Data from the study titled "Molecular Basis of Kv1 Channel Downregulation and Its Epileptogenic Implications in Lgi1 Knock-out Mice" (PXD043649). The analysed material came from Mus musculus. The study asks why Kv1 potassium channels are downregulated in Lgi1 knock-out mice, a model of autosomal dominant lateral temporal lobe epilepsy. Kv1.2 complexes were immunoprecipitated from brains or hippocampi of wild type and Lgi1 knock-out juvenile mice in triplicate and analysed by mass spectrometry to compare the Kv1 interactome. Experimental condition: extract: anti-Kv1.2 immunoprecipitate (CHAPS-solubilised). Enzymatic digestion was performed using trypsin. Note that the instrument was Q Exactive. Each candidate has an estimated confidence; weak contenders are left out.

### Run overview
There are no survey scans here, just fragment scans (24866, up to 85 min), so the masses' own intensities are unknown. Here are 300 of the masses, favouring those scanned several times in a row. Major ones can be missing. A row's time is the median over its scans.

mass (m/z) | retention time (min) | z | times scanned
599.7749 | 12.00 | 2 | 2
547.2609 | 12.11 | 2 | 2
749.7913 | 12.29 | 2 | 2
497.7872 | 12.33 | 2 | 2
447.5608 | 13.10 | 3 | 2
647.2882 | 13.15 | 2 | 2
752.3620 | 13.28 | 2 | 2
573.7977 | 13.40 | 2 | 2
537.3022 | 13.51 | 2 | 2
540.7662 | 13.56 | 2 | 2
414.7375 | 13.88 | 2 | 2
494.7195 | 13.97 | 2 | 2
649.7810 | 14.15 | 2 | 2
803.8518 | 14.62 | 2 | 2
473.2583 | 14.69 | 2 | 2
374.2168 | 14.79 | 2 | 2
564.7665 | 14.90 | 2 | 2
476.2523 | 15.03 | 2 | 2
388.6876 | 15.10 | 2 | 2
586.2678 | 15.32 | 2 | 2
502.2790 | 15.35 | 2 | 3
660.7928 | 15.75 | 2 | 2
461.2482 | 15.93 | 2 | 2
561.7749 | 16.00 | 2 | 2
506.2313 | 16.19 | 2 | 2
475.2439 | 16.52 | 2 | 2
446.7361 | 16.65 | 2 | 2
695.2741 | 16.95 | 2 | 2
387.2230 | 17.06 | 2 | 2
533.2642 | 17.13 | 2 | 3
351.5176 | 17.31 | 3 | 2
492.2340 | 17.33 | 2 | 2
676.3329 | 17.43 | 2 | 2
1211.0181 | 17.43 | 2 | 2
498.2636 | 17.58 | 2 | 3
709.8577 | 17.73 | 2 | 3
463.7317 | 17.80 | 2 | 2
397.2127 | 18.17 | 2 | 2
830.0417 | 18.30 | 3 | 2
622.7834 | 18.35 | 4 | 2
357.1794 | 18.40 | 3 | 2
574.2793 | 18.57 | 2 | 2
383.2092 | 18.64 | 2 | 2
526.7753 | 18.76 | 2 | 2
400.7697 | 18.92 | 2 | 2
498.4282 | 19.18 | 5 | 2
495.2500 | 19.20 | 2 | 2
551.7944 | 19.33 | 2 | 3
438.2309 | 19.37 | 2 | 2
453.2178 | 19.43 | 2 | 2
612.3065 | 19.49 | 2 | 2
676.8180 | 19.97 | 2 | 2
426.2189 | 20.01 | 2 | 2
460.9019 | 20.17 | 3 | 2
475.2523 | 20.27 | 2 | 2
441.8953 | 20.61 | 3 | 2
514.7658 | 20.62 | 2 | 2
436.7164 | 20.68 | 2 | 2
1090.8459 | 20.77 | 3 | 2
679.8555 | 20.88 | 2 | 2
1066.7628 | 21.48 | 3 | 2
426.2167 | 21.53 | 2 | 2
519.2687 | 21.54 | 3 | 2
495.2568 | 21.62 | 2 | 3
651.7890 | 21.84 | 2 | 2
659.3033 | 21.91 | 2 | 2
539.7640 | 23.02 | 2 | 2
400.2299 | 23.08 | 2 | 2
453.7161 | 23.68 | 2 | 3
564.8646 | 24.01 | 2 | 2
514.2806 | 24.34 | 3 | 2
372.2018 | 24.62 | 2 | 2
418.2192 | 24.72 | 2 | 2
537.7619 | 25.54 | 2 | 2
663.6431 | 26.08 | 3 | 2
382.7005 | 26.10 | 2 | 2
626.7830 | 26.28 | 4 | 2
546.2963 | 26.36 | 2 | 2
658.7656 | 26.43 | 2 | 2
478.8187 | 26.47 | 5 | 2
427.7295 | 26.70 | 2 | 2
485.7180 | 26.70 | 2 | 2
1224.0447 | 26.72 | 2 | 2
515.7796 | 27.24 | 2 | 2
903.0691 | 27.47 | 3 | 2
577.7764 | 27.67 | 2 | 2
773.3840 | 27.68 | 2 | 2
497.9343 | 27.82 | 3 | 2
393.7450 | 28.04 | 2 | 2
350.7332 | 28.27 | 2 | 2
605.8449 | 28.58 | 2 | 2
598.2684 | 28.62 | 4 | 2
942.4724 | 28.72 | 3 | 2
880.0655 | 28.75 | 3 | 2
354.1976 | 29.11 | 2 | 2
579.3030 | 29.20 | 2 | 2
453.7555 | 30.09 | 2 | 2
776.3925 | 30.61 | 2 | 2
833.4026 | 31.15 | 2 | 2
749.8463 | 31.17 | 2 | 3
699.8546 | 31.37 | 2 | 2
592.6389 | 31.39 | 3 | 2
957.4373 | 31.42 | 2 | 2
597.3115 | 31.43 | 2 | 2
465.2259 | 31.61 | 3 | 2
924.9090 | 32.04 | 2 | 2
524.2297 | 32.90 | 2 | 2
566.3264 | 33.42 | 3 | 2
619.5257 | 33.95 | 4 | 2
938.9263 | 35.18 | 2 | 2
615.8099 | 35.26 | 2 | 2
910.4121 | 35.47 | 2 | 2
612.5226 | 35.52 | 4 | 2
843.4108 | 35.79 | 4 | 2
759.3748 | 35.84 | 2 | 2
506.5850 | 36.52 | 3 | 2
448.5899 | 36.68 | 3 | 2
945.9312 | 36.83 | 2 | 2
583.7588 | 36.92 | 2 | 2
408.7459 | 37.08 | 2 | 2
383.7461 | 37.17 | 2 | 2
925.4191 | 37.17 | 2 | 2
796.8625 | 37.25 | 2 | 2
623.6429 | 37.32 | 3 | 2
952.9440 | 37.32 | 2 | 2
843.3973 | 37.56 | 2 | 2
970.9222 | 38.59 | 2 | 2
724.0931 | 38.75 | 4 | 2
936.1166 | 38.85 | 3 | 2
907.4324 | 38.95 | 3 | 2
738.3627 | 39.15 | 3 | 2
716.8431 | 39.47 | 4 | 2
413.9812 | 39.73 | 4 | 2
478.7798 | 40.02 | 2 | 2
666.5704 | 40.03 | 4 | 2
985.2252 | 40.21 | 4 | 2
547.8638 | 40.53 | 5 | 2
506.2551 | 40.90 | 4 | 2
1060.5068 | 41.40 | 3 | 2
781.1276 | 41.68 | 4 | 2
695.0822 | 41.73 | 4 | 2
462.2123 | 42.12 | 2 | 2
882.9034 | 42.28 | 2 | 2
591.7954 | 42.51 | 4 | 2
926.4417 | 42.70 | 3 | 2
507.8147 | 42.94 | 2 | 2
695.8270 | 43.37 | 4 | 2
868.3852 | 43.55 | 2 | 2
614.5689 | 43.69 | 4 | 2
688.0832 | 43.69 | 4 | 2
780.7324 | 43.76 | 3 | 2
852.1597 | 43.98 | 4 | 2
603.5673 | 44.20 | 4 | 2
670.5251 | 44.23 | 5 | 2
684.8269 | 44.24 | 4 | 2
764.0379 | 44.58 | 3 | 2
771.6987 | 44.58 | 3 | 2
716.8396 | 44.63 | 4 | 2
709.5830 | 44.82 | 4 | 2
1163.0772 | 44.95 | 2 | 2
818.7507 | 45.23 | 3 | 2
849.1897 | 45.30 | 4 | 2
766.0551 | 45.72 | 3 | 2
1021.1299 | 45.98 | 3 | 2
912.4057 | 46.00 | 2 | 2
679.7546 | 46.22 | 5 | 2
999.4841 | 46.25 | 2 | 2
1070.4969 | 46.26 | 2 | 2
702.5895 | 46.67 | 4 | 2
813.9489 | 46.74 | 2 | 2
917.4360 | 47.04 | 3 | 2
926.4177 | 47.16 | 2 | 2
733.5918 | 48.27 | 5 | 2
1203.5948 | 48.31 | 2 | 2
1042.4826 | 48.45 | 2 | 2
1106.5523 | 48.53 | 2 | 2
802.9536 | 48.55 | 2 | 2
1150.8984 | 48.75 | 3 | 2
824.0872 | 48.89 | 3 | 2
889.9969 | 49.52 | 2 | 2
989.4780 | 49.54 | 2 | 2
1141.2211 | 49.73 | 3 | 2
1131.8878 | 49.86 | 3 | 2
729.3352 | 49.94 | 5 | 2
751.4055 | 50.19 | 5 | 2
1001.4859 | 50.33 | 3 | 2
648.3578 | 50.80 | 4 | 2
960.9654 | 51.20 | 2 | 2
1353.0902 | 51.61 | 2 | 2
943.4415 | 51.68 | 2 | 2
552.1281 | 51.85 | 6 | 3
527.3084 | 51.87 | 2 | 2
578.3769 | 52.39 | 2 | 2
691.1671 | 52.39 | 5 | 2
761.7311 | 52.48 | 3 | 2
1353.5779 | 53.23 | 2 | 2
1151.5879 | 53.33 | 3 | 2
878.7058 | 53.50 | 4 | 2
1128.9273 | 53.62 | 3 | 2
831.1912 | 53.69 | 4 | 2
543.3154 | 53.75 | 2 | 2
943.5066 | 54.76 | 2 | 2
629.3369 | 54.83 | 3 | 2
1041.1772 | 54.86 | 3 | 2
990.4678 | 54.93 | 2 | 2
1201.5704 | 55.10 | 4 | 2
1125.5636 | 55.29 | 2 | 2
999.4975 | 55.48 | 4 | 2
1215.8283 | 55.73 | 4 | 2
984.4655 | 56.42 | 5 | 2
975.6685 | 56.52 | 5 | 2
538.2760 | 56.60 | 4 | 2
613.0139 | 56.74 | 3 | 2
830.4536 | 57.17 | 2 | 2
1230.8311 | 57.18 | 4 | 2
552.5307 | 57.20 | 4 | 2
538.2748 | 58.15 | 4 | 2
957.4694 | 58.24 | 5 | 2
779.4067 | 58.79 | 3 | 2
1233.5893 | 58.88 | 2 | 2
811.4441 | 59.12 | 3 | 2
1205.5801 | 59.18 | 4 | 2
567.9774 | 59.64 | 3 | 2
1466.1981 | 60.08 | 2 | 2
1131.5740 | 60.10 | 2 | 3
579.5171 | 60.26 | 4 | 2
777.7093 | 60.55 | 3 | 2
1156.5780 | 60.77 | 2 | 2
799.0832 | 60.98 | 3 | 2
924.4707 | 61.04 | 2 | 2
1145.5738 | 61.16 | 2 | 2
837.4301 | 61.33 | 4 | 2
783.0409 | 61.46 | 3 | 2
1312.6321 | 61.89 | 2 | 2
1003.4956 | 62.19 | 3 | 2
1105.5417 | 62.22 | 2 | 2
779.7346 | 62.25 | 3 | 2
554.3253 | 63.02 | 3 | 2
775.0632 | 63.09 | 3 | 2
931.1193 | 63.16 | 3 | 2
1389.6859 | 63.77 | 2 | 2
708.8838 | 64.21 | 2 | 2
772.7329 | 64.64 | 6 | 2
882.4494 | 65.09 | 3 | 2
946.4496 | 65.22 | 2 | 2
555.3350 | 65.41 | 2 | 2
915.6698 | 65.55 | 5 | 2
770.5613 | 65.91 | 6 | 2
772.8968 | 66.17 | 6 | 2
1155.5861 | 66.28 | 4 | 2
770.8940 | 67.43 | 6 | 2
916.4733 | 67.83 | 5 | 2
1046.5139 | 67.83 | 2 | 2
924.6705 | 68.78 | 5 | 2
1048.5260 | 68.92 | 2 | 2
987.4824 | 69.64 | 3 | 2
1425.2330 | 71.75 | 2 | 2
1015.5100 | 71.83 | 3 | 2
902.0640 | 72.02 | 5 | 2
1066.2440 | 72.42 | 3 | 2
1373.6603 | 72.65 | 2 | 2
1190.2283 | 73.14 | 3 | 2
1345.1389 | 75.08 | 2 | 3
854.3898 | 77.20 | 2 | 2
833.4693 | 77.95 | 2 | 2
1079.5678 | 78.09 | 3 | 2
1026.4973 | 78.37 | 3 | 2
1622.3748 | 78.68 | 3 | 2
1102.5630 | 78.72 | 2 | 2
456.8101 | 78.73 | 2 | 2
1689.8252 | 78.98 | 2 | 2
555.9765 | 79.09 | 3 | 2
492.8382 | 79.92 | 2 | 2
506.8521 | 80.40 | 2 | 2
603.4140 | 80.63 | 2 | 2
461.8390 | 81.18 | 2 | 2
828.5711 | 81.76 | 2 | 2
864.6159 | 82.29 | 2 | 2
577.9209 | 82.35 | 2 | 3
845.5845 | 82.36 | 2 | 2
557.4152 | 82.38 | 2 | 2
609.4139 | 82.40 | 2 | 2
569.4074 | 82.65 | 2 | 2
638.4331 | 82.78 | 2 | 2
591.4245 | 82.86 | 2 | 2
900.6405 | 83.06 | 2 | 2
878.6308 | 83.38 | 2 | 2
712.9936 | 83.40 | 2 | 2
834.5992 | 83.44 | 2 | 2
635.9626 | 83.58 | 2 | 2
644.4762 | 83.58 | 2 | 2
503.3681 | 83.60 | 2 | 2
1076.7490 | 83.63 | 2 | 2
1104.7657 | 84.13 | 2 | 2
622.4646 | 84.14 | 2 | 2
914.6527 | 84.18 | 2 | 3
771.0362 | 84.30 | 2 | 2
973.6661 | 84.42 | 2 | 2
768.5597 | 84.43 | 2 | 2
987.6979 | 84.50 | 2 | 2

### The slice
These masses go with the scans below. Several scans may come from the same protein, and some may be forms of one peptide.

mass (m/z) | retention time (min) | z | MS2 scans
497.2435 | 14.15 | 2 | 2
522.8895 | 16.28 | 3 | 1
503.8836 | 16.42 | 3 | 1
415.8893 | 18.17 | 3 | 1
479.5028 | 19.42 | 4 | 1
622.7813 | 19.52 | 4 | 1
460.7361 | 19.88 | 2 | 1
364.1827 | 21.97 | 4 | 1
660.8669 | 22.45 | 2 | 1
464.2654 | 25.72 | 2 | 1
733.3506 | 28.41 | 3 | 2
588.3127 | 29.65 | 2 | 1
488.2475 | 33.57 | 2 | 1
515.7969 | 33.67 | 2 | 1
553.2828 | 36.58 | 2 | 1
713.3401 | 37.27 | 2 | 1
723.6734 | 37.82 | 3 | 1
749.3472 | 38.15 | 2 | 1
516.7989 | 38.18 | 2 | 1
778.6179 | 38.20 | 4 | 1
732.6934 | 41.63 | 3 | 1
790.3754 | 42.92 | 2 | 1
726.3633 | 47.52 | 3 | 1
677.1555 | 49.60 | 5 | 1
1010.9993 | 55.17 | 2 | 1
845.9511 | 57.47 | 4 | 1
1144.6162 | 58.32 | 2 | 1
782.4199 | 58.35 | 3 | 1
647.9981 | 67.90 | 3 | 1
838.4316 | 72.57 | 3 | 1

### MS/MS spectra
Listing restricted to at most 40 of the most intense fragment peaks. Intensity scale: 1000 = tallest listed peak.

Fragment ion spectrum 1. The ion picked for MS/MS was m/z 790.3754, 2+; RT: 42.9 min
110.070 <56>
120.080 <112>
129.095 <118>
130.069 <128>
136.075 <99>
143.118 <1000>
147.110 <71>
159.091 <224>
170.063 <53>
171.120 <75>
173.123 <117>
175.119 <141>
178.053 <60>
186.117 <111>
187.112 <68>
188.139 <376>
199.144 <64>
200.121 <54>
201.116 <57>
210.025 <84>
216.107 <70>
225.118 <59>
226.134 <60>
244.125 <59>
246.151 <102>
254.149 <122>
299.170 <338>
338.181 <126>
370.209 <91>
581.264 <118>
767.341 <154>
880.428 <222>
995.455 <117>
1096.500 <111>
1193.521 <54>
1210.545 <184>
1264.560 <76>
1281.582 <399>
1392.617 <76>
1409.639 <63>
Matches:
1. [Carbamidomethyl]-LQANTDLWNEYR, probable
Peaks accounted for: 175.12 y1; 338.18 y2; 581.26 y4; 767.34 y5; 880.43 y6; 995.46 y7; 1096.50 y8; 1210.55 y9; 1281.58 y10; 1409.64 y11; 299.17 b2; 370.21 b3; 1193.52 y9-17; 1264.56 y10-17; 1392.62 y11-17; 143.12 a1; 136.08 imm Y; 159.09 imm W

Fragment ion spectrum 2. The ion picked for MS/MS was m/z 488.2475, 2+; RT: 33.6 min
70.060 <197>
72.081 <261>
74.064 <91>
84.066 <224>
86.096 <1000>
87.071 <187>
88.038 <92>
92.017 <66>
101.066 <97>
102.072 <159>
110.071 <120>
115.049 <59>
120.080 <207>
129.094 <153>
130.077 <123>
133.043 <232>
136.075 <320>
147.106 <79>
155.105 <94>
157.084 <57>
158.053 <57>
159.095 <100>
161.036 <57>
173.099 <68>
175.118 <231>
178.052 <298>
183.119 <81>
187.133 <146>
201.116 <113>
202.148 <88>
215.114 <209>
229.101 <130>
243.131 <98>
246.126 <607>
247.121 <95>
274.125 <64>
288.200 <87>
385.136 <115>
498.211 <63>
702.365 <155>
Matches:
1. C[Carbamidomethyl]LNNWLR, probable
Peaks accounted for: 175.12 y1; 288.20 y2; 702.37 y5; 274.13 b2; 133.04 a1; 246.13 a2; 86.10 imm L/I

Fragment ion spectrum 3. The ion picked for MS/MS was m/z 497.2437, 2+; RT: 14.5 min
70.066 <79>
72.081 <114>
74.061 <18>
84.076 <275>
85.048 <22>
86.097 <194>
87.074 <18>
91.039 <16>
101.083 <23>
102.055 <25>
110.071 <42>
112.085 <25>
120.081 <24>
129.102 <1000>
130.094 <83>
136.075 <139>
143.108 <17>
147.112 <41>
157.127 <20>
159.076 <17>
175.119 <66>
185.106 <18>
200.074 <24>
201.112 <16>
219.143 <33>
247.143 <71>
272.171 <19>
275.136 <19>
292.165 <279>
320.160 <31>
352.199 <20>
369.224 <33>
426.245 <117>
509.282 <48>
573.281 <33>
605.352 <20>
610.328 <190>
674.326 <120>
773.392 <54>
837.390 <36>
Matches:
1. [Carbamidomethyl]-VYTM[Oxidation]GPPR, probable
Peaks accounted for: 175.12 y1; 272.17 y2; 369.22 y3; 426.25 y4; 573.28 y5; 674.33 y6; 837.39 y7; 320.16 b2; 352.20 y3-17; 509.28 y5-64; 610.33 y6-64; 773.39 y7-64; 129.10 a1; 292.17 a2; 70.07 imm P; 72.08 imm V; 74.06 imm T; 136.08 imm Y

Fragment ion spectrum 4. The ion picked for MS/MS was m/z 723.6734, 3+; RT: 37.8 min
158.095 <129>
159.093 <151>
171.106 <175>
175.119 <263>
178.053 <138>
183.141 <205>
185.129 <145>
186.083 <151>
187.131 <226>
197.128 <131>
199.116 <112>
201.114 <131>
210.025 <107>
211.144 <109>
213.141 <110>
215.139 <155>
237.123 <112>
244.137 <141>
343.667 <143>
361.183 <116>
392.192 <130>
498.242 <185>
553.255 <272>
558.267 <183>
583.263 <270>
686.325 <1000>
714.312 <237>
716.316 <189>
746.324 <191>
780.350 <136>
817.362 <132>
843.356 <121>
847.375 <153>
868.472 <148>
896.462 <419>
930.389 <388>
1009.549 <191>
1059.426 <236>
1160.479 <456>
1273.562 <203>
Matches:
1. [Formyl]-RPEFQPLLTESESEHGER, probable
Peaks accounted for: 175.12 y1; 361.18 y3; 498.24 y4; 714.31 y6; 843.36 y7; 930.39 y8; 1059.43 y9; 1160.48 y10; 1273.56 y11; 558.27 b4; 686.33 b5; 343.67 b5^2; 392.19 b6^2; 896.46 b7; 1009.55 b8; 868.47 a7; 197.13 LT-18 internal; 211.14 PL internal; 215.14 LT internal

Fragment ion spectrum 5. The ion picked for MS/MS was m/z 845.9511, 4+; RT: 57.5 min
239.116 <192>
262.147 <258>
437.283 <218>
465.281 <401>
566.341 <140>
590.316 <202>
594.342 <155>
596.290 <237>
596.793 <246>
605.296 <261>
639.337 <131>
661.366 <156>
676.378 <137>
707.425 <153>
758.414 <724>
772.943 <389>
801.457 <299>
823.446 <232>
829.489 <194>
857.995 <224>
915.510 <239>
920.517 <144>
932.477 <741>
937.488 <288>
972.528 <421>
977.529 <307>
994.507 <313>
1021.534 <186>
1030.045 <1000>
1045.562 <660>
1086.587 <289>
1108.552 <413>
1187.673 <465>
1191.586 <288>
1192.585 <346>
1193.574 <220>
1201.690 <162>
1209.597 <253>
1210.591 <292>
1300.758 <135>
Matches:
1. IITHPNFNGNTLDNDIM[Oxidation]LIKLSSPARLNSR, possible
Peaks accounted for: 262.15 y2; 801.46 y14^2; 858.00 y15^2; 915.51 y16^2; 972.53 y17^2; 1030.05 y18^2; 1086.59 y19^2; 758.41 y20^3; 465.28 b4; 676.38 b6; 823.45 b7; 937.49 b8; 994.51 b9; 1108.55 b10; 1209.60 b11; 605.30 b11^2; 1021.53 y18-17^2; 1191.59 b11-18; 1192.59 b11-17; 596.29 b11-18^2; 596.79 b11-17^2; 437.28 a4; 1210.59 b11 13C

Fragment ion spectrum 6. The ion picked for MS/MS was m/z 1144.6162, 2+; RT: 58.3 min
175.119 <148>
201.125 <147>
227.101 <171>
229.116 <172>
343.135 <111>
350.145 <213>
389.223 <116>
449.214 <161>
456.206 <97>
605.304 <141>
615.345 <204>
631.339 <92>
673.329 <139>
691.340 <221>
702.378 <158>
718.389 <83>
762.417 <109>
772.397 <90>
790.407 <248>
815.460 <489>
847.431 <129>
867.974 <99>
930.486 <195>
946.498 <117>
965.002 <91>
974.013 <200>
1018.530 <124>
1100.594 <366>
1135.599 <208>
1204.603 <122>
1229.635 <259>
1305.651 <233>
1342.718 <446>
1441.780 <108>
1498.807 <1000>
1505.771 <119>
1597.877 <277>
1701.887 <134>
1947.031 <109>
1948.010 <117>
Matches:
1. EVLPDHVGVLEGIDLSPEITR, confident
Peaks accounted for: 175.12 y1; 615.35 y5; 702.38 y6; 815.46 y7; 930.49 y8; 1100.59 y10; 1229.64 y11; 1342.72 y12; 1441.78 y13; 1498.81 y14; 1597.88 y15; 867.97 y16^2; 1947.03 y18; 974.01 y18^2; 229.12 b2; 691.34 b6; 790.41 b7; 847.43 b8; 946.50 b9; 965.00 y18-18^2; 673.33 b6-18; 772.40 b7-18; 201.13 a2; 762.42 a7; 1135.60 precursor-18^2; 227.10 PE internal; 350.15 PDH internal; 449.21 PDHV internal; 605.30 PDHVGV internal

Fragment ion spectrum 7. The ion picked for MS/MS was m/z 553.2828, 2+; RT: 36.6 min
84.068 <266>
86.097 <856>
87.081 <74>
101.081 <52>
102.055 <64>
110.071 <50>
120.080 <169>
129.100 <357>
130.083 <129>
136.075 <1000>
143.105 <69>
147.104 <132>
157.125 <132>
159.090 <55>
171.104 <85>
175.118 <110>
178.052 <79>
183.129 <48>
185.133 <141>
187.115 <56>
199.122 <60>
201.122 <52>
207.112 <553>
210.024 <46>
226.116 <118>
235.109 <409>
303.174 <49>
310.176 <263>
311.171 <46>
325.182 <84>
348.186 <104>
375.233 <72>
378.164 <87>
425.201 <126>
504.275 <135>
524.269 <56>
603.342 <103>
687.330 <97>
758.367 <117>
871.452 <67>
Matches:
1. YALAYVDYK, confident
Peaks accounted for: 310.18 y2; 425.20 y3; 524.27 y4; 687.33 y5; 758.37 y6; 871.45 y7; 235.11 b2; 348.19 b3; 129.10 y1-18; 207.11 a2; 378.16 YVD internal; 86.10 imm L/I; 136.08 imm Y

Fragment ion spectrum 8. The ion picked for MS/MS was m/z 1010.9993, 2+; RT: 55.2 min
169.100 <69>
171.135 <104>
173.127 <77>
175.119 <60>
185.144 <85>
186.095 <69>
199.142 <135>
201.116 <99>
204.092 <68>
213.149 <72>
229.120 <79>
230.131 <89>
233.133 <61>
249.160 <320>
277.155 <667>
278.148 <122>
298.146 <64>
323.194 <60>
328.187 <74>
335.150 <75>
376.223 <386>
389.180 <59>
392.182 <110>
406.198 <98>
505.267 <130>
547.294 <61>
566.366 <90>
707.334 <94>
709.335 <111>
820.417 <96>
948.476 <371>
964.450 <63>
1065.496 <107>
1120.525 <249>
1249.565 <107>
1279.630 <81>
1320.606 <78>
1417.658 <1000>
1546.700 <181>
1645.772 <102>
Matches:
1. YLVVEPAEGDGALC[Carbamidomethyl]LVC[Carbamidomethyl]R, confident
Peaks accounted for: 175.12 y1; 335.15 y2; 707.33 y5; 820.42 y6; 948.48 y8; 1120.53 y10; 1249.57 y11; 1320.61 y12; 1417.66 y13; 709.34 y13^2; 1546.70 y14; 1645.77 y15; 277.16 b2; 376.22 b3; 249.16 a2; 229.12 VE internal; 328.19 VVE internal

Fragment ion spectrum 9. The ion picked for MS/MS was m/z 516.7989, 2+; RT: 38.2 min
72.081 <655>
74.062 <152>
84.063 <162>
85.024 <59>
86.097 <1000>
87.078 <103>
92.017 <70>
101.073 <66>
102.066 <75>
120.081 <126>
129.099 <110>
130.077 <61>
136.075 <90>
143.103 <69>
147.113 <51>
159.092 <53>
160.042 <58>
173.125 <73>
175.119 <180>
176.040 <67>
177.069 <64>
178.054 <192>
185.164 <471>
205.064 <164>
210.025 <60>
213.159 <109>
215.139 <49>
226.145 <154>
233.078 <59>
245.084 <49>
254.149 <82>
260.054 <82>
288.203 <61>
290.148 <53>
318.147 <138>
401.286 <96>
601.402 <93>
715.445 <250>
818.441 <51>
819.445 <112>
Matches:
1. M[Oxidation]GINSILLR, confident
Peaks accounted for: 175.12 y1; 288.20 y2; 401.29 y3; 601.40 y5; 715.45 y6; 205.06 b2; 318.15 b3; 254.15 b3-64; 177.07 a2; 86.10 imm L/I

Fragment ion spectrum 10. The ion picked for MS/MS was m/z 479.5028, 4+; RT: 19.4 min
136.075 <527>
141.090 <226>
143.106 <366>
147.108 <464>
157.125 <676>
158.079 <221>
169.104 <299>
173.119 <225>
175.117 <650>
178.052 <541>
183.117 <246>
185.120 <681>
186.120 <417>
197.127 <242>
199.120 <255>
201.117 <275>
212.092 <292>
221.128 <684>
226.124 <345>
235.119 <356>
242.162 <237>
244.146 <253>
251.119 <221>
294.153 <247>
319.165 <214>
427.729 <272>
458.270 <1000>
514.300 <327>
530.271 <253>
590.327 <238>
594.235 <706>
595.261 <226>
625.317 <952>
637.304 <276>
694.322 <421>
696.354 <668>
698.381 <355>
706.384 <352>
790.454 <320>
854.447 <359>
Matches:
1. HPELAD[Carbamidomethyl]KNVPNLHVM[Oxidation]K, unlikely
2. HPE[Carbamidomethyl]LADKNVPNLHVM[Oxidation]K, unlikely
3. HPELADK[Carbamidomethyl]NVPNLHVM[Oxidation]K, unlikely
Localization is not certain.
Fragments explained for the leading candidate: 294.15 y2; 530.27 y4; 854.45 y7; 427.73 y7^2; 235.12 b2; 790.45 y7-64

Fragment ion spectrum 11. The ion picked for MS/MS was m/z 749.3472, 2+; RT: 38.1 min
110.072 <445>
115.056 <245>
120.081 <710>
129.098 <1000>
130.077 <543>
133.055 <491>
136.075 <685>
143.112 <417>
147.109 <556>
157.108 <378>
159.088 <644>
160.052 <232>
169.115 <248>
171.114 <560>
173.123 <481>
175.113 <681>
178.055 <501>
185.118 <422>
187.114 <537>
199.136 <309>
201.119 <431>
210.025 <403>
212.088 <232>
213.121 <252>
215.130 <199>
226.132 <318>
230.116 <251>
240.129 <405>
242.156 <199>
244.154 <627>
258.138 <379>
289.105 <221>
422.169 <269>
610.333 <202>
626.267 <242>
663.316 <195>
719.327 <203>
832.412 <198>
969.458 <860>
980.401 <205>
Matches:
1. VASLFDSN[Deamidated]QIC[Carbamidomethyl]DK, likely
Peaks accounted for: 422.17 y3; 663.32 y5; 980.40 y8; 171.11 b2; 120.08 imm F

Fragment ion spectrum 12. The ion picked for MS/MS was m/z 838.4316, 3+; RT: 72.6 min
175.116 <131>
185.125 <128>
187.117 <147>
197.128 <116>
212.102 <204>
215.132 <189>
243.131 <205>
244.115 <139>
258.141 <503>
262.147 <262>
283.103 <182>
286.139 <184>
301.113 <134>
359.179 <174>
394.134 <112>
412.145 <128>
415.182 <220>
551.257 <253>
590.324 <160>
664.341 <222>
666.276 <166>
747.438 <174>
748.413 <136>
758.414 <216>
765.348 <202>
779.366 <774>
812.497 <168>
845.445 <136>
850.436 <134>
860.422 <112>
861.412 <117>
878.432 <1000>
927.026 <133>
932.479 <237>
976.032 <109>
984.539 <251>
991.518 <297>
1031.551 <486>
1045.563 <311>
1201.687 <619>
Matches: no peptide assigned

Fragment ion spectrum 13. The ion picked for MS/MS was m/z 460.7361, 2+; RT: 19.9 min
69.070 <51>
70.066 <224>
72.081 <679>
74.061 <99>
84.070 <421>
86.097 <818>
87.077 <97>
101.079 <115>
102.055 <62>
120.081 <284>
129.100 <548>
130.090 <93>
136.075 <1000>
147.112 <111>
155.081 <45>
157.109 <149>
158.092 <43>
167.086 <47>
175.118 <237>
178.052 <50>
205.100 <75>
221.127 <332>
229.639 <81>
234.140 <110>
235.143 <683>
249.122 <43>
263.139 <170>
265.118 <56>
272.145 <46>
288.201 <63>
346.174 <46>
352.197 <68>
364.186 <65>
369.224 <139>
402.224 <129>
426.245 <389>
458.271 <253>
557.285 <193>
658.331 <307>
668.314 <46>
Relative to scan 3, this peptide measures about 73.02 Da lighter. Recurring here: that scan's y1, y3 and y4.
Matches:
1. VYTMGPPR, confident
Peaks accounted for: 175.12 y1; 369.22 y3; 426.25 y4; 557.29 y5; 658.33 y6; 263.14 b2; 364.19 b3; 157.11 y1-18; 158.09 y1-17; 352.20 y3-17; 346.17 b3-18; 235.14 a2; 155.08 GP internal; 265.12 YT internal; 70.07 imm P; 72.08 imm V; 74.06 imm T; 136.08 imm Y

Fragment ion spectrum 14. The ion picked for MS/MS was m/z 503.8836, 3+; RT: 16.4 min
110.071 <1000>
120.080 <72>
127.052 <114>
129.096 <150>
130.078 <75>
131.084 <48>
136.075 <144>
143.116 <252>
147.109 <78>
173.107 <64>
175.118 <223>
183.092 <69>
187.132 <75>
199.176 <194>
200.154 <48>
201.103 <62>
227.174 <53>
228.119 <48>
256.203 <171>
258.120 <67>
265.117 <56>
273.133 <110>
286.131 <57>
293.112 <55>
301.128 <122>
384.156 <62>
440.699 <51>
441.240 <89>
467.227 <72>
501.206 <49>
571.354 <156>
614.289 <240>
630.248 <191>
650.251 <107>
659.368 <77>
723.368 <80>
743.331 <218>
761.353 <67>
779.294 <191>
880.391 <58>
Matches:
1. HYEAEHEFYER, confident
Peaks accounted for: 175.12 y1; 467.23 y3; 614.29 y4; 743.33 y5; 880.39 y6; 440.70 y6^2; 301.13 b2; 501.21 b4; 630.25 b5; 384.16 b6^2; 273.13 a2; 265.12 YE-28 internal; 293.11 YE internal; 110.07 imm H; 120.08 imm F; 136.08 imm Y

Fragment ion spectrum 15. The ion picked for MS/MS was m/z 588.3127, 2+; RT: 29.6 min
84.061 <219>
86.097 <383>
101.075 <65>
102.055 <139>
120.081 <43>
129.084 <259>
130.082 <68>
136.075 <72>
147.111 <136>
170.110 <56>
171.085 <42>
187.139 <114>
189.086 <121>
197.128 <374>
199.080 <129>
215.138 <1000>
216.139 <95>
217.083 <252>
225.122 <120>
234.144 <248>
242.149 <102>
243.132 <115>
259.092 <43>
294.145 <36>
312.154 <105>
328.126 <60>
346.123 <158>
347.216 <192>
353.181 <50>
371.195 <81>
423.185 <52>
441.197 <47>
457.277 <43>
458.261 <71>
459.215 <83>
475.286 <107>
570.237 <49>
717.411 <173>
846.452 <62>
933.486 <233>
Matches:
1. EISEELQISK, confident
Peaks accounted for: 147.11 y1; 234.14 y2; 475.29 y4; 717.41 y6; 846.45 y7; 933.49 y8; 243.13 b2; 457.28 y4-18; 458.26 y4-17; 225.12 b2-18; 312.15 b3-18; 441.20 b4-18; 570.24 b5-18; 102.06 a1; 215.14 a2; 189.09 SE-28 internal; 217.08 SE internal; 242.15 LQ internal; 259.09 EE internal; 346.12 SEE internal; 86.10 imm L/I

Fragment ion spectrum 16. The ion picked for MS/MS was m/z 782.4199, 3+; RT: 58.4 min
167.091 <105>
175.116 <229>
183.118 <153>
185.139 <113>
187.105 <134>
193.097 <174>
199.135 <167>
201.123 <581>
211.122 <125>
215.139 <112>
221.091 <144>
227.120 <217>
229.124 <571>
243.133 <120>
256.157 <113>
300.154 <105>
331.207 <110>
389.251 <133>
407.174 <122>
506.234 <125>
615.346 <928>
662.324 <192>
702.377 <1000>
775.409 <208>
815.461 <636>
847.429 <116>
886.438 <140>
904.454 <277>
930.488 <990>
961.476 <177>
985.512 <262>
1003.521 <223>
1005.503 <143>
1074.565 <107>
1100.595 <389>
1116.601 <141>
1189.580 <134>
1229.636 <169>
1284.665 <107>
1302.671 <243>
Matches:
1. EVLPDH[Carbamidomethyl]VGVLEGIDLSPEITR, unlikely
2. EVLPD[Carbamidomethyl]HVGVLEGIDLSPEITR, unlikely
3. E[Carbamidomethyl]VLPDHVGVLEGIDLSPEITR, unlikely
Localization is not certain.
Fragments explained for the leading candidate: 389.25 y3; 615.35 y5; 702.38 y6; 815.46 y7; 930.49 y8; 1100.60 y10; 1229.64 y11; 847.43 b7; 904.45 b8; 1003.52 b9; 1116.60 b10; 1302.67 b12; 886.44 b8-18; 985.51 b9-18; 1284.67 b12-18; 201.12 a2; 215.14 IT internal; 243.13 LE internal; 300.15 LEG internal; 506.23 PDH[Carbamidomethyl]V internal; 662.32 PDH[Carbamidomethyl]VGV internal

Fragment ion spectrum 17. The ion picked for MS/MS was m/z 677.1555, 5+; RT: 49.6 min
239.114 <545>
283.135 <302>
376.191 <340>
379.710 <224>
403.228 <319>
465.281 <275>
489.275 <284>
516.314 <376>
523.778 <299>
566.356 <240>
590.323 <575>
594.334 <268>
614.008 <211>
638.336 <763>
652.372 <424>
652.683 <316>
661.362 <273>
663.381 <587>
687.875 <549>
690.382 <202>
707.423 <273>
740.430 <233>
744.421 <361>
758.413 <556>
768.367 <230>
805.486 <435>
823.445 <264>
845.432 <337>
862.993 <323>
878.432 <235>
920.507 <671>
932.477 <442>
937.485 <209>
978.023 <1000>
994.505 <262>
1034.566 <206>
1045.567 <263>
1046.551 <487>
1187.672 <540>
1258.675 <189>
Matches:
1. VVSQYSSLLSPMSVN[Deamidated]AVMKVIDPATATSVDLR selected as M+2, unlikely
2. VVSQYSSLLSPMSVNAVMKVIDPATATSVDLR selected as M+3, unlikely
A deamidated peptide is hard to tell from a heavier isotope of the unmodified one.
Fragments explained for the leading candidate: 403.23 y3; 690.38 y6; 1258.68 y12; 845.43 y8-17; 1046.55 b10-18

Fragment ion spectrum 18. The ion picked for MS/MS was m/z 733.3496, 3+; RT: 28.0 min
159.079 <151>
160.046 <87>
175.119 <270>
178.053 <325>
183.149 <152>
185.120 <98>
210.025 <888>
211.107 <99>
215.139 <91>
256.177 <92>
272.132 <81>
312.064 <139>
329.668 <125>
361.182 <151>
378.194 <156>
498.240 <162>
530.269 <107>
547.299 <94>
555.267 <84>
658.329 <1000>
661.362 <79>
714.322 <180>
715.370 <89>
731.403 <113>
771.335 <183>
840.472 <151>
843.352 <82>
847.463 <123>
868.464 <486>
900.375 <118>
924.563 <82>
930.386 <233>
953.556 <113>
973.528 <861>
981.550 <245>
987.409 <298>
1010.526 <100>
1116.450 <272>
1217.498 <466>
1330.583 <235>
Matches:
1. RPEFQPLLTESESE[Carbamidomethyl]HGER, possible
2. RPEFQPLLTESE[Carbamidomethyl]SEHGER, unlikely
3. RPEFQPLLTESESEH[Carbamidomethyl]GER, unlikely
4. RPEFQPLLTE[Carbamidomethyl]SESEHGER, unlikely
Localization is not certain.
Fragments explained for the leading candidate: 175.12 y1; 361.18 y3; 498.24 y4; 771.34 y6; 900.38 y7; 987.41 y8; 1116.45 y9; 1217.50 y10; 1330.58 y11; 530.27 b4; 658.33 b5; 329.67 b5^2; 378.19 b6^2; 868.46 b7; 981.55 b8; 840.47 a7; 953.56 a8; 215.14 LT internal

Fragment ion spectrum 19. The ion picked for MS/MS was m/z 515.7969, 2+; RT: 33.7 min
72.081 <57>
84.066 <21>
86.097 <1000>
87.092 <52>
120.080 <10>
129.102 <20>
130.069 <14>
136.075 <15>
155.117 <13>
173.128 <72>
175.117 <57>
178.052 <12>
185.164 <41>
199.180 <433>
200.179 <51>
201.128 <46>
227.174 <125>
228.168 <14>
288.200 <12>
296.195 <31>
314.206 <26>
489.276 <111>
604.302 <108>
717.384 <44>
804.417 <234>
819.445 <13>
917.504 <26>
Matches:
1. ILSIDSNLR, confident
Peaks accounted for: 175.12 y1; 288.20 y2; 489.28 y4; 604.30 y5; 717.38 y6; 804.42 y7; 917.50 y8; 227.17 b2; 314.21 b3; 296.20 b3-18; 199.18 a2; 86.10 imm L/I

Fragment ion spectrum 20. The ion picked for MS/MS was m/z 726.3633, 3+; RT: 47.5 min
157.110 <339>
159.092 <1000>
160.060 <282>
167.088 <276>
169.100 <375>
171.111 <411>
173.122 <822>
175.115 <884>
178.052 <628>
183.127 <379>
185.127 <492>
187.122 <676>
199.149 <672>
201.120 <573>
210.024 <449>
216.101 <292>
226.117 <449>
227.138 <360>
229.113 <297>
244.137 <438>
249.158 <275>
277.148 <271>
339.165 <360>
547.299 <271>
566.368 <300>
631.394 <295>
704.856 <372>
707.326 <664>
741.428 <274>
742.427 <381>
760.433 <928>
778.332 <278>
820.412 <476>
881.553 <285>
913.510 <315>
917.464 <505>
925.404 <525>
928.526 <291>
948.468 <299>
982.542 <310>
Relative to scan 8, this peptide measures about 156.08 Da heavier. Shared peaks include scan 8's y5, y6 and y8.
Matches:
1. RYLVVEPAEGDGALC[Carbamidomethyl]LVC[Carbamidomethyl]R, probable
Peaks accounted for: 547.30 y4; 707.33 y5; 820.41 y6; 948.47 y8; 631.39 b5; 760.43 b6; 928.53 b8; 742.43 b6-18

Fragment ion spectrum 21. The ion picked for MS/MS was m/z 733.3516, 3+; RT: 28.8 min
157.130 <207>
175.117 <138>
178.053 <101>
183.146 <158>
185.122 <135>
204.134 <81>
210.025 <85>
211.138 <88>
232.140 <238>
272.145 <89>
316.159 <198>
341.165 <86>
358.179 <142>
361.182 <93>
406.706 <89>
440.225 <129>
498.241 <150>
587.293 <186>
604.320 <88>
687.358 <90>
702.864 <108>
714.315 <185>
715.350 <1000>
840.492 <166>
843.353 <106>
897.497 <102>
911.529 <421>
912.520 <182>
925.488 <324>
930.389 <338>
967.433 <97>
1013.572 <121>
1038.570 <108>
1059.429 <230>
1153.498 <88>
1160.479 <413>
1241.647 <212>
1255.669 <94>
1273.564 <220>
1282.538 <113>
Against scan 4, the neutral mass is about 29.03 Da heavier. Shared peaks include that scan's y3, y4, y6, y7, y8, y9, y10 and y11. Moved by the same mass, divided by the ion's charge: that scan's b4 to 587.29, b5 to 715.35, b5^2 to 358.18, b6^2 to 406.71, b7 to 925.49.
Matches:
1. [Carbamidomethyl]-RPEFQPLLTESESEHGER, likely
2. RPE[Carbamidomethyl]FQPLLTESESEHGER, unlikely
Localization is not certain.
Fragments explained for the leading candidate: 175.12 y1; 361.18 y3; 498.24 y4; 714.32 y6; 843.35 y7; 930.39 y8; 1059.43 y9; 1160.48 y10; 1273.56 y11; 440.23 b3; 587.29 b4; 715.35 b5; 358.18 b5^2; 406.71 b6^2; 925.49 b7; 1038.57 b8; 687.36 a5; 897.50 a7

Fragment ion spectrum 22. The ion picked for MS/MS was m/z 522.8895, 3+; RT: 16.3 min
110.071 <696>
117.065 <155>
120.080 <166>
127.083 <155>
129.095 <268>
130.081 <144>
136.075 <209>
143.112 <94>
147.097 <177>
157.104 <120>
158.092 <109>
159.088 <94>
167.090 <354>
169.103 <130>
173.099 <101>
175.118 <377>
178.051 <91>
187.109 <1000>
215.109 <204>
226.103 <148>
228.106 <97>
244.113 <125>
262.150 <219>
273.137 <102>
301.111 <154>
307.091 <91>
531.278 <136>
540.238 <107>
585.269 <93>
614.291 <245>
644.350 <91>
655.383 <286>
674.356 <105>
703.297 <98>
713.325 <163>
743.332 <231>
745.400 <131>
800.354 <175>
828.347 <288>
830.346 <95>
Matches:
1. [Carbamidomethyl]-HYEAEHEFYER, unlikely
2. HYEAEHE[Carbamidomethyl]FYER, unlikely
3. HYE[Carbamidomethyl]AEHEFYER, unlikely
4. HYEAEH[Carbamidomethyl]EFYER, unlikely
Localization is not certain.
Fragments explained for the leading candidate: 175.12 y1; 614.29 y4; 743.33 y5; 158.09 y1-17; 167.09 a1; 110.07 imm H; 120.08 imm F; 136.08 imm Y

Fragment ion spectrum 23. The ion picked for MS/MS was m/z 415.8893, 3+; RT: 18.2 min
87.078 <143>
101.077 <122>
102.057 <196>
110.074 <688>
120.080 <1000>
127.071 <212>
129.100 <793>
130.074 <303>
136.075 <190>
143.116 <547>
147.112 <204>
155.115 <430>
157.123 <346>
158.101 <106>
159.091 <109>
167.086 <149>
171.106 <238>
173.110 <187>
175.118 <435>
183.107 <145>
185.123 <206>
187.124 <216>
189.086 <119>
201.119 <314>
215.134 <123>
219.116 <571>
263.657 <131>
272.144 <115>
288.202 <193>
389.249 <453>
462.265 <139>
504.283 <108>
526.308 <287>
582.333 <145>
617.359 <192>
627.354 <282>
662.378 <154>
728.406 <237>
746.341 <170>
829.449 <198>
Matches:
1. M[Oxidation]VGLTTTHTLR, confident
Peaks accounted for: 175.12 y1; 288.20 y2; 389.25 y3; 526.31 y4; 263.66 y4^2; 627.35 y5; 728.41 y6; 829.45 y7; 219.12 a2

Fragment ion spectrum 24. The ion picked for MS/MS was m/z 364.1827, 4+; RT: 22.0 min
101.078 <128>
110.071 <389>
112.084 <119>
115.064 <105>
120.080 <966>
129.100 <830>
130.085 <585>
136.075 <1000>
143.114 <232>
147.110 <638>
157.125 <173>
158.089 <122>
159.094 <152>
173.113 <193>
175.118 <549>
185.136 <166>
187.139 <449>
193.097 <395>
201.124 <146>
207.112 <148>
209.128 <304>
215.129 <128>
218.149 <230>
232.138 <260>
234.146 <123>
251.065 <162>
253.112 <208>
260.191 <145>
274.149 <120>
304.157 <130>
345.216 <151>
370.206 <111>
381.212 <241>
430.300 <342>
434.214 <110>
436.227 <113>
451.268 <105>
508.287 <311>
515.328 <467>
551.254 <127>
Matches: no peptide assigned

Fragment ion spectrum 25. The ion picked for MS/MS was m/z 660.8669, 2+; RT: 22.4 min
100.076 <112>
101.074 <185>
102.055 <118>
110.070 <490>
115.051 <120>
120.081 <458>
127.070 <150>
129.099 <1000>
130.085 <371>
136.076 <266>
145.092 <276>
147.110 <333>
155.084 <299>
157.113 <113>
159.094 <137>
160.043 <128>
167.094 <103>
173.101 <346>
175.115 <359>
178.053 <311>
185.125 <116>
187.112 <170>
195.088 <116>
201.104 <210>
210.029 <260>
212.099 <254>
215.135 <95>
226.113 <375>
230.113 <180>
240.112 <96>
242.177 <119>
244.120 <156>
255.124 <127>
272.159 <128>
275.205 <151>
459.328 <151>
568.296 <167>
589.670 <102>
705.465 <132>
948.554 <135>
Matches:
1. TAAENEFVALKK, likely
Peaks accounted for: 147.11 y1; 275.21 y2; 459.33 y4; 705.47 y6; 948.55 y8; 130.09 y1-17; 155.08 b2-18; 102.06 imm E; 120.08 imm F

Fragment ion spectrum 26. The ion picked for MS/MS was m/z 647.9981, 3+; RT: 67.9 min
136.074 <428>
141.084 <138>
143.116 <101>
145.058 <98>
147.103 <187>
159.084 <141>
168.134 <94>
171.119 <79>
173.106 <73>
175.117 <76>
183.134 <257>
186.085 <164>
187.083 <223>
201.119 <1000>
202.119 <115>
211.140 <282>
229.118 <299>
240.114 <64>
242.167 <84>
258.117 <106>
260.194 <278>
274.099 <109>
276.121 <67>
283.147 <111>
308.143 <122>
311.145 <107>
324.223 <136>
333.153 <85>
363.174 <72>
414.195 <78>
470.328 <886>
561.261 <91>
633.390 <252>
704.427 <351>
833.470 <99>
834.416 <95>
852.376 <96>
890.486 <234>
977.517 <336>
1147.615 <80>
Matches:
1. DLGQFYAGLSGEAYPIIK, confident
Peaks accounted for: 260.19 y2; 470.33 y4; 633.39 y5; 704.43 y6; 833.47 y7; 890.49 y8; 977.52 y9; 1147.62 y11; 229.12 b2; 414.20 b4; 561.26 b5; 852.38 b8; 201.12 a2; 145.06 SG internal; 186.09 GQ internal; 211.14 PI internal; 274.10 SGE internal; 324.22 PII internal; 333.15 GQF internal; 136.07 imm Y

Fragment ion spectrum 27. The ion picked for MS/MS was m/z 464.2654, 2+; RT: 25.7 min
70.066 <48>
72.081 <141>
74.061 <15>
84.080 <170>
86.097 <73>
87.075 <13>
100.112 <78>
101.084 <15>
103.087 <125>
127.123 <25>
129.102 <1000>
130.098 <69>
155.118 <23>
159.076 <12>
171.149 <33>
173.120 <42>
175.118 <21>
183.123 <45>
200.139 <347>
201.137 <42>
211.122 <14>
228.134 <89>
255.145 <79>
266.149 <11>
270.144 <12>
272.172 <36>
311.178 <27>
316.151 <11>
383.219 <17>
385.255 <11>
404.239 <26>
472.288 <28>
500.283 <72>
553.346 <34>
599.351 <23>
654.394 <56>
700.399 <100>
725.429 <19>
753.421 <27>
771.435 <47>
Matches:
1. [Carbamyl]-AITVDPIR, likely
2. [Carbamyl]-AITVDIPR, unlikely
Two adjacent residues could be the other way round.
Fragments explained for the leading candidate: 175.12 y1; 385.26 y3; 500.28 y4; 599.35 y5; 700.40 y6; 228.13 b2; 753.42 b7; 200.14 a2; 316.15 TVD internal; 70.07 imm P; 72.08 imm V; 74.06 imm T; 86.10 imm L/I

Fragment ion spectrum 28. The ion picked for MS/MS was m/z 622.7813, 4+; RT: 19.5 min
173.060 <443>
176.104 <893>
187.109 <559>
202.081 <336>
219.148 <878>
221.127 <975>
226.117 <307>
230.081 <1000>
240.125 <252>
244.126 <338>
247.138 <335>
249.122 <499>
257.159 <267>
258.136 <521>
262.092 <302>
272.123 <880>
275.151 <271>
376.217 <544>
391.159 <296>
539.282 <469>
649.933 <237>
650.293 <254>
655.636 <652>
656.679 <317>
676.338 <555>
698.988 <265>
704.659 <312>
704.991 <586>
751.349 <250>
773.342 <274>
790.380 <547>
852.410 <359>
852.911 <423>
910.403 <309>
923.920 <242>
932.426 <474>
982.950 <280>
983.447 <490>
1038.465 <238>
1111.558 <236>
Matches:
1. EGNVFSC[Carbamidomethyl]SVMHEALHNHYTQK, probable
Peaks accounted for: 376.22 y3; 539.28 y4; 676.34 y5; 226.12 y5^3; 790.38 y6; 1111.56 y9; 257.16 y2-18

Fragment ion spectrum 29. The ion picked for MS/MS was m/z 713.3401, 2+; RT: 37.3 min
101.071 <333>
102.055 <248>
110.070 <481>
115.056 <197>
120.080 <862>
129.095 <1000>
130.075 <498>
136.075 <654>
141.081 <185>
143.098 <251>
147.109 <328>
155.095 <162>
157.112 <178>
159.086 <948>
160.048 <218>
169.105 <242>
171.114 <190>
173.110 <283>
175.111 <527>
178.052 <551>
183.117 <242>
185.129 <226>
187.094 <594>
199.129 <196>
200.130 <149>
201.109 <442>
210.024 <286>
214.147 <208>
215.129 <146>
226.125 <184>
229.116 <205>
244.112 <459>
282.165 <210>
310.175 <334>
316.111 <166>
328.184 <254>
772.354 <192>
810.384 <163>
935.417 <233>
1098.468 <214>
Matches:
1. IS[Formyl]VYYNEASSHK, unlikely
2. [Formyl]-ISVYYNEASSHK, unlikely
Localization is not certain.
Fragments explained for the leading candidate: 147.11 y1; 772.35 y7; 935.42 y8; 1098.47 y9; 229.12 b2; 328.18 b3; 310.18 b3-18; 102.06 imm E; 110.07 imm H; 136.08 imm Y

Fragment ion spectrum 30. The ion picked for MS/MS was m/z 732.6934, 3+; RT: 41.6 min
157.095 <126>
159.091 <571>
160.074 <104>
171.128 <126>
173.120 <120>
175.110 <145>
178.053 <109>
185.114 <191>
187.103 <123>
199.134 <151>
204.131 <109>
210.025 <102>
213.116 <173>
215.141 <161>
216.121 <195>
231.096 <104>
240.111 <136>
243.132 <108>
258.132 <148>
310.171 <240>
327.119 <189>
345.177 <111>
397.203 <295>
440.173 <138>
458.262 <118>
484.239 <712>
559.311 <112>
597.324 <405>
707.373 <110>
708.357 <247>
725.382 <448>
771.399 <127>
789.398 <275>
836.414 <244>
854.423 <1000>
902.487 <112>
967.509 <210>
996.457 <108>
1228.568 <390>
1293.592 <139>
Matches:
1. SKELTTEIDSNIEQM[Oxidation]SSHK selected as M+3, likely
Peaks accounted for: 345.18 b3; 458.26 b4; 559.31 b5; 789.40 b7; 902.49 b8; 771.40 b7-18

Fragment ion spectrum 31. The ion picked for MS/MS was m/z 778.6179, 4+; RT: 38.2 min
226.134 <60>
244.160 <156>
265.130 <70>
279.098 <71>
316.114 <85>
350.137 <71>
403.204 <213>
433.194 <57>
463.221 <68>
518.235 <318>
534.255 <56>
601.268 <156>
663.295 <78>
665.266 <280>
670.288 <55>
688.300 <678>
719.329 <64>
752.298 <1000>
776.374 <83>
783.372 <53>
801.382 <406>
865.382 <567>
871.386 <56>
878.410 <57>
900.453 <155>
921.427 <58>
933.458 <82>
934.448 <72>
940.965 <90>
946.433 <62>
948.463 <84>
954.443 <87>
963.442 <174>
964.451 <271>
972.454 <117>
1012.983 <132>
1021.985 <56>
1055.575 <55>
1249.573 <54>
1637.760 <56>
Matches:
1. ALYDAELSQMQTHISD[Carbamidomethyl]TSVVLSM[Oxidation]DNNR, unlikely
2. ALYDAELSQMQTH[Carbamidomethyl]ISDTSVVLSM[Oxidation]DNNR, unlikely
Localization is not certain.
Fragments explained for the leading candidate: 403.20 y3; 518.24 y4; 665.27 y5; 752.30 y6; 865.38 y7; 433.19 y7^2; 964.45 y8; 463.22 b4; 534.26 b5; 663.30 b6; 776.37 b7; 801.38 b14^2; 601.27 y5-64; 688.30 y6-64; 900.45 y8-64; 946.43 y8-18; 279.10 YD internal; 316.11 DAE internal

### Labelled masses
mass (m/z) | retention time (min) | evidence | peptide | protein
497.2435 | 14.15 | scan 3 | [Carbamidomethyl]-VYTM[Oxidation]GPPR | -
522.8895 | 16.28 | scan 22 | [Carbamidomethyl]-HYEAEHEFYER (only a guess) | Epm2aip1, if the peptide is right
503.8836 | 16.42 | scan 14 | HYEAEHEFYER | Epm2aip1
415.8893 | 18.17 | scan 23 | M[Oxidation]VGLTTTHTLR | Epm2aip1
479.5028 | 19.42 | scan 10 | HPELAD[Carbamidomethyl]KNVPNLHVM[Oxidation]K (only a guess) | Rps10, if the peptide is right
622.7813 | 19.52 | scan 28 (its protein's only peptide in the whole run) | EGNVFSC[Carbamidomethyl]SVMHEALHNHYTQK | Anti-dectin-1 15E2 heavy chain (A0A097PUH2) (rests on one peptide)
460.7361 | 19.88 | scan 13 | VYTMGPPR | -
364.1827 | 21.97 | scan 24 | unknown | -
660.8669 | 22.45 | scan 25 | TAAENEFVALKK (uncertain) | -
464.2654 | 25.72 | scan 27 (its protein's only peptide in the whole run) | [Carbamyl]-AITVDPIR (uncertain) | Nid2, if the peptide is right (rests on one peptide)
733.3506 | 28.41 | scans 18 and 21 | [Carbamidomethyl]-RPEFQPLLTESESEHGER (uncertain) | Epm2aip1, if the peptide is right
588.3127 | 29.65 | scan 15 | EISEELQISK | Epm2aip1
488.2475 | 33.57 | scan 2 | C[Carbamidomethyl]LNNWLR | Epm2aip1
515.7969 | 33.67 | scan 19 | ILSIDSNLR | Epm2aip1
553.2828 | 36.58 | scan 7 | YALAYVDYK | Tomm34
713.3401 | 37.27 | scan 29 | IS[Formyl]VYYNEASSHK (only a guess) | Tubb3, if the peptide is right
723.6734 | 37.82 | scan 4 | [Formyl]-RPEFQPLLTESESEHGER | Epm2aip1
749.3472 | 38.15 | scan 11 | VASLFDSN[Deamidated]QIC[Carbamidomethyl]DK (uncertain) | Epm2aip1, if the peptide is right
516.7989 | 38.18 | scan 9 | M[Oxidation]GINSILLR | Tmem35a
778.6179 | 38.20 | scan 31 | ALYDAELSQMQTHISD[Carbamidomethyl]TSVVLSM[Oxidation]DNNR (only a guess) | KRT6B of Homo sapiens (or a close relative), a contaminant, if the peptide is right
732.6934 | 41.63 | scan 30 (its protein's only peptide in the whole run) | SKELTTEIDSNIEQM[Oxidation]SSHK selected as M+3 (uncertain) | Krt10 (or a close relative), a contaminant, if the peptide is right (rests on one peptide)
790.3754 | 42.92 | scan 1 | [Carbamidomethyl]-LQANTDLWNEYR | Epm2aip1
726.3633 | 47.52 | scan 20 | RYLVVEPAEGDGALC[Carbamidomethyl]LVC[Carbamidomethyl]R | Epm2aip1
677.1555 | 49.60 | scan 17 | VVSQYSSLLSPMSVN[Deamidated]AVMKVIDPATATSVDLR selected as M+2 (only a guess) | Cct4, if the peptide is right
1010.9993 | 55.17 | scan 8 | YLVVEPAEGDGALC[Carbamidomethyl]LVC[Carbamidomethyl]R | Epm2aip1
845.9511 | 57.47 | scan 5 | IITHPNFNGNTLDNDIM[Oxidation]LIKLSSPARLNSR (only a guess) | -
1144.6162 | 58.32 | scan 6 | EVLPDHVGVLEGIDLSPEITR | Epm2aip1
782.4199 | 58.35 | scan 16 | EVLPDH[Carbamidomethyl]VGVLEGIDLSPEITR (only a guess) | Epm2aip1, if the peptide is right
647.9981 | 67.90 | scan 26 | DLGQFYAGLSGEAYPIIK | Epm2aip1
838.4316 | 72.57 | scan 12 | unknown | -

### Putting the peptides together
- Scans 1, 2, 4, 6, 8, 14, 15, 19, 20, 23 and 26: 11 peptides of EPM2A-interacting protein 1 (Epm2aip1, Q8VEH5). These scans cover residues 25-43, 57-67, 132-152, 155-163, 242-252, 316-333, 338-344, 394-403, 511-522 and 525-542 of its 606 residues. Scans 11, 16, 18, 21 and 22 may belong here too.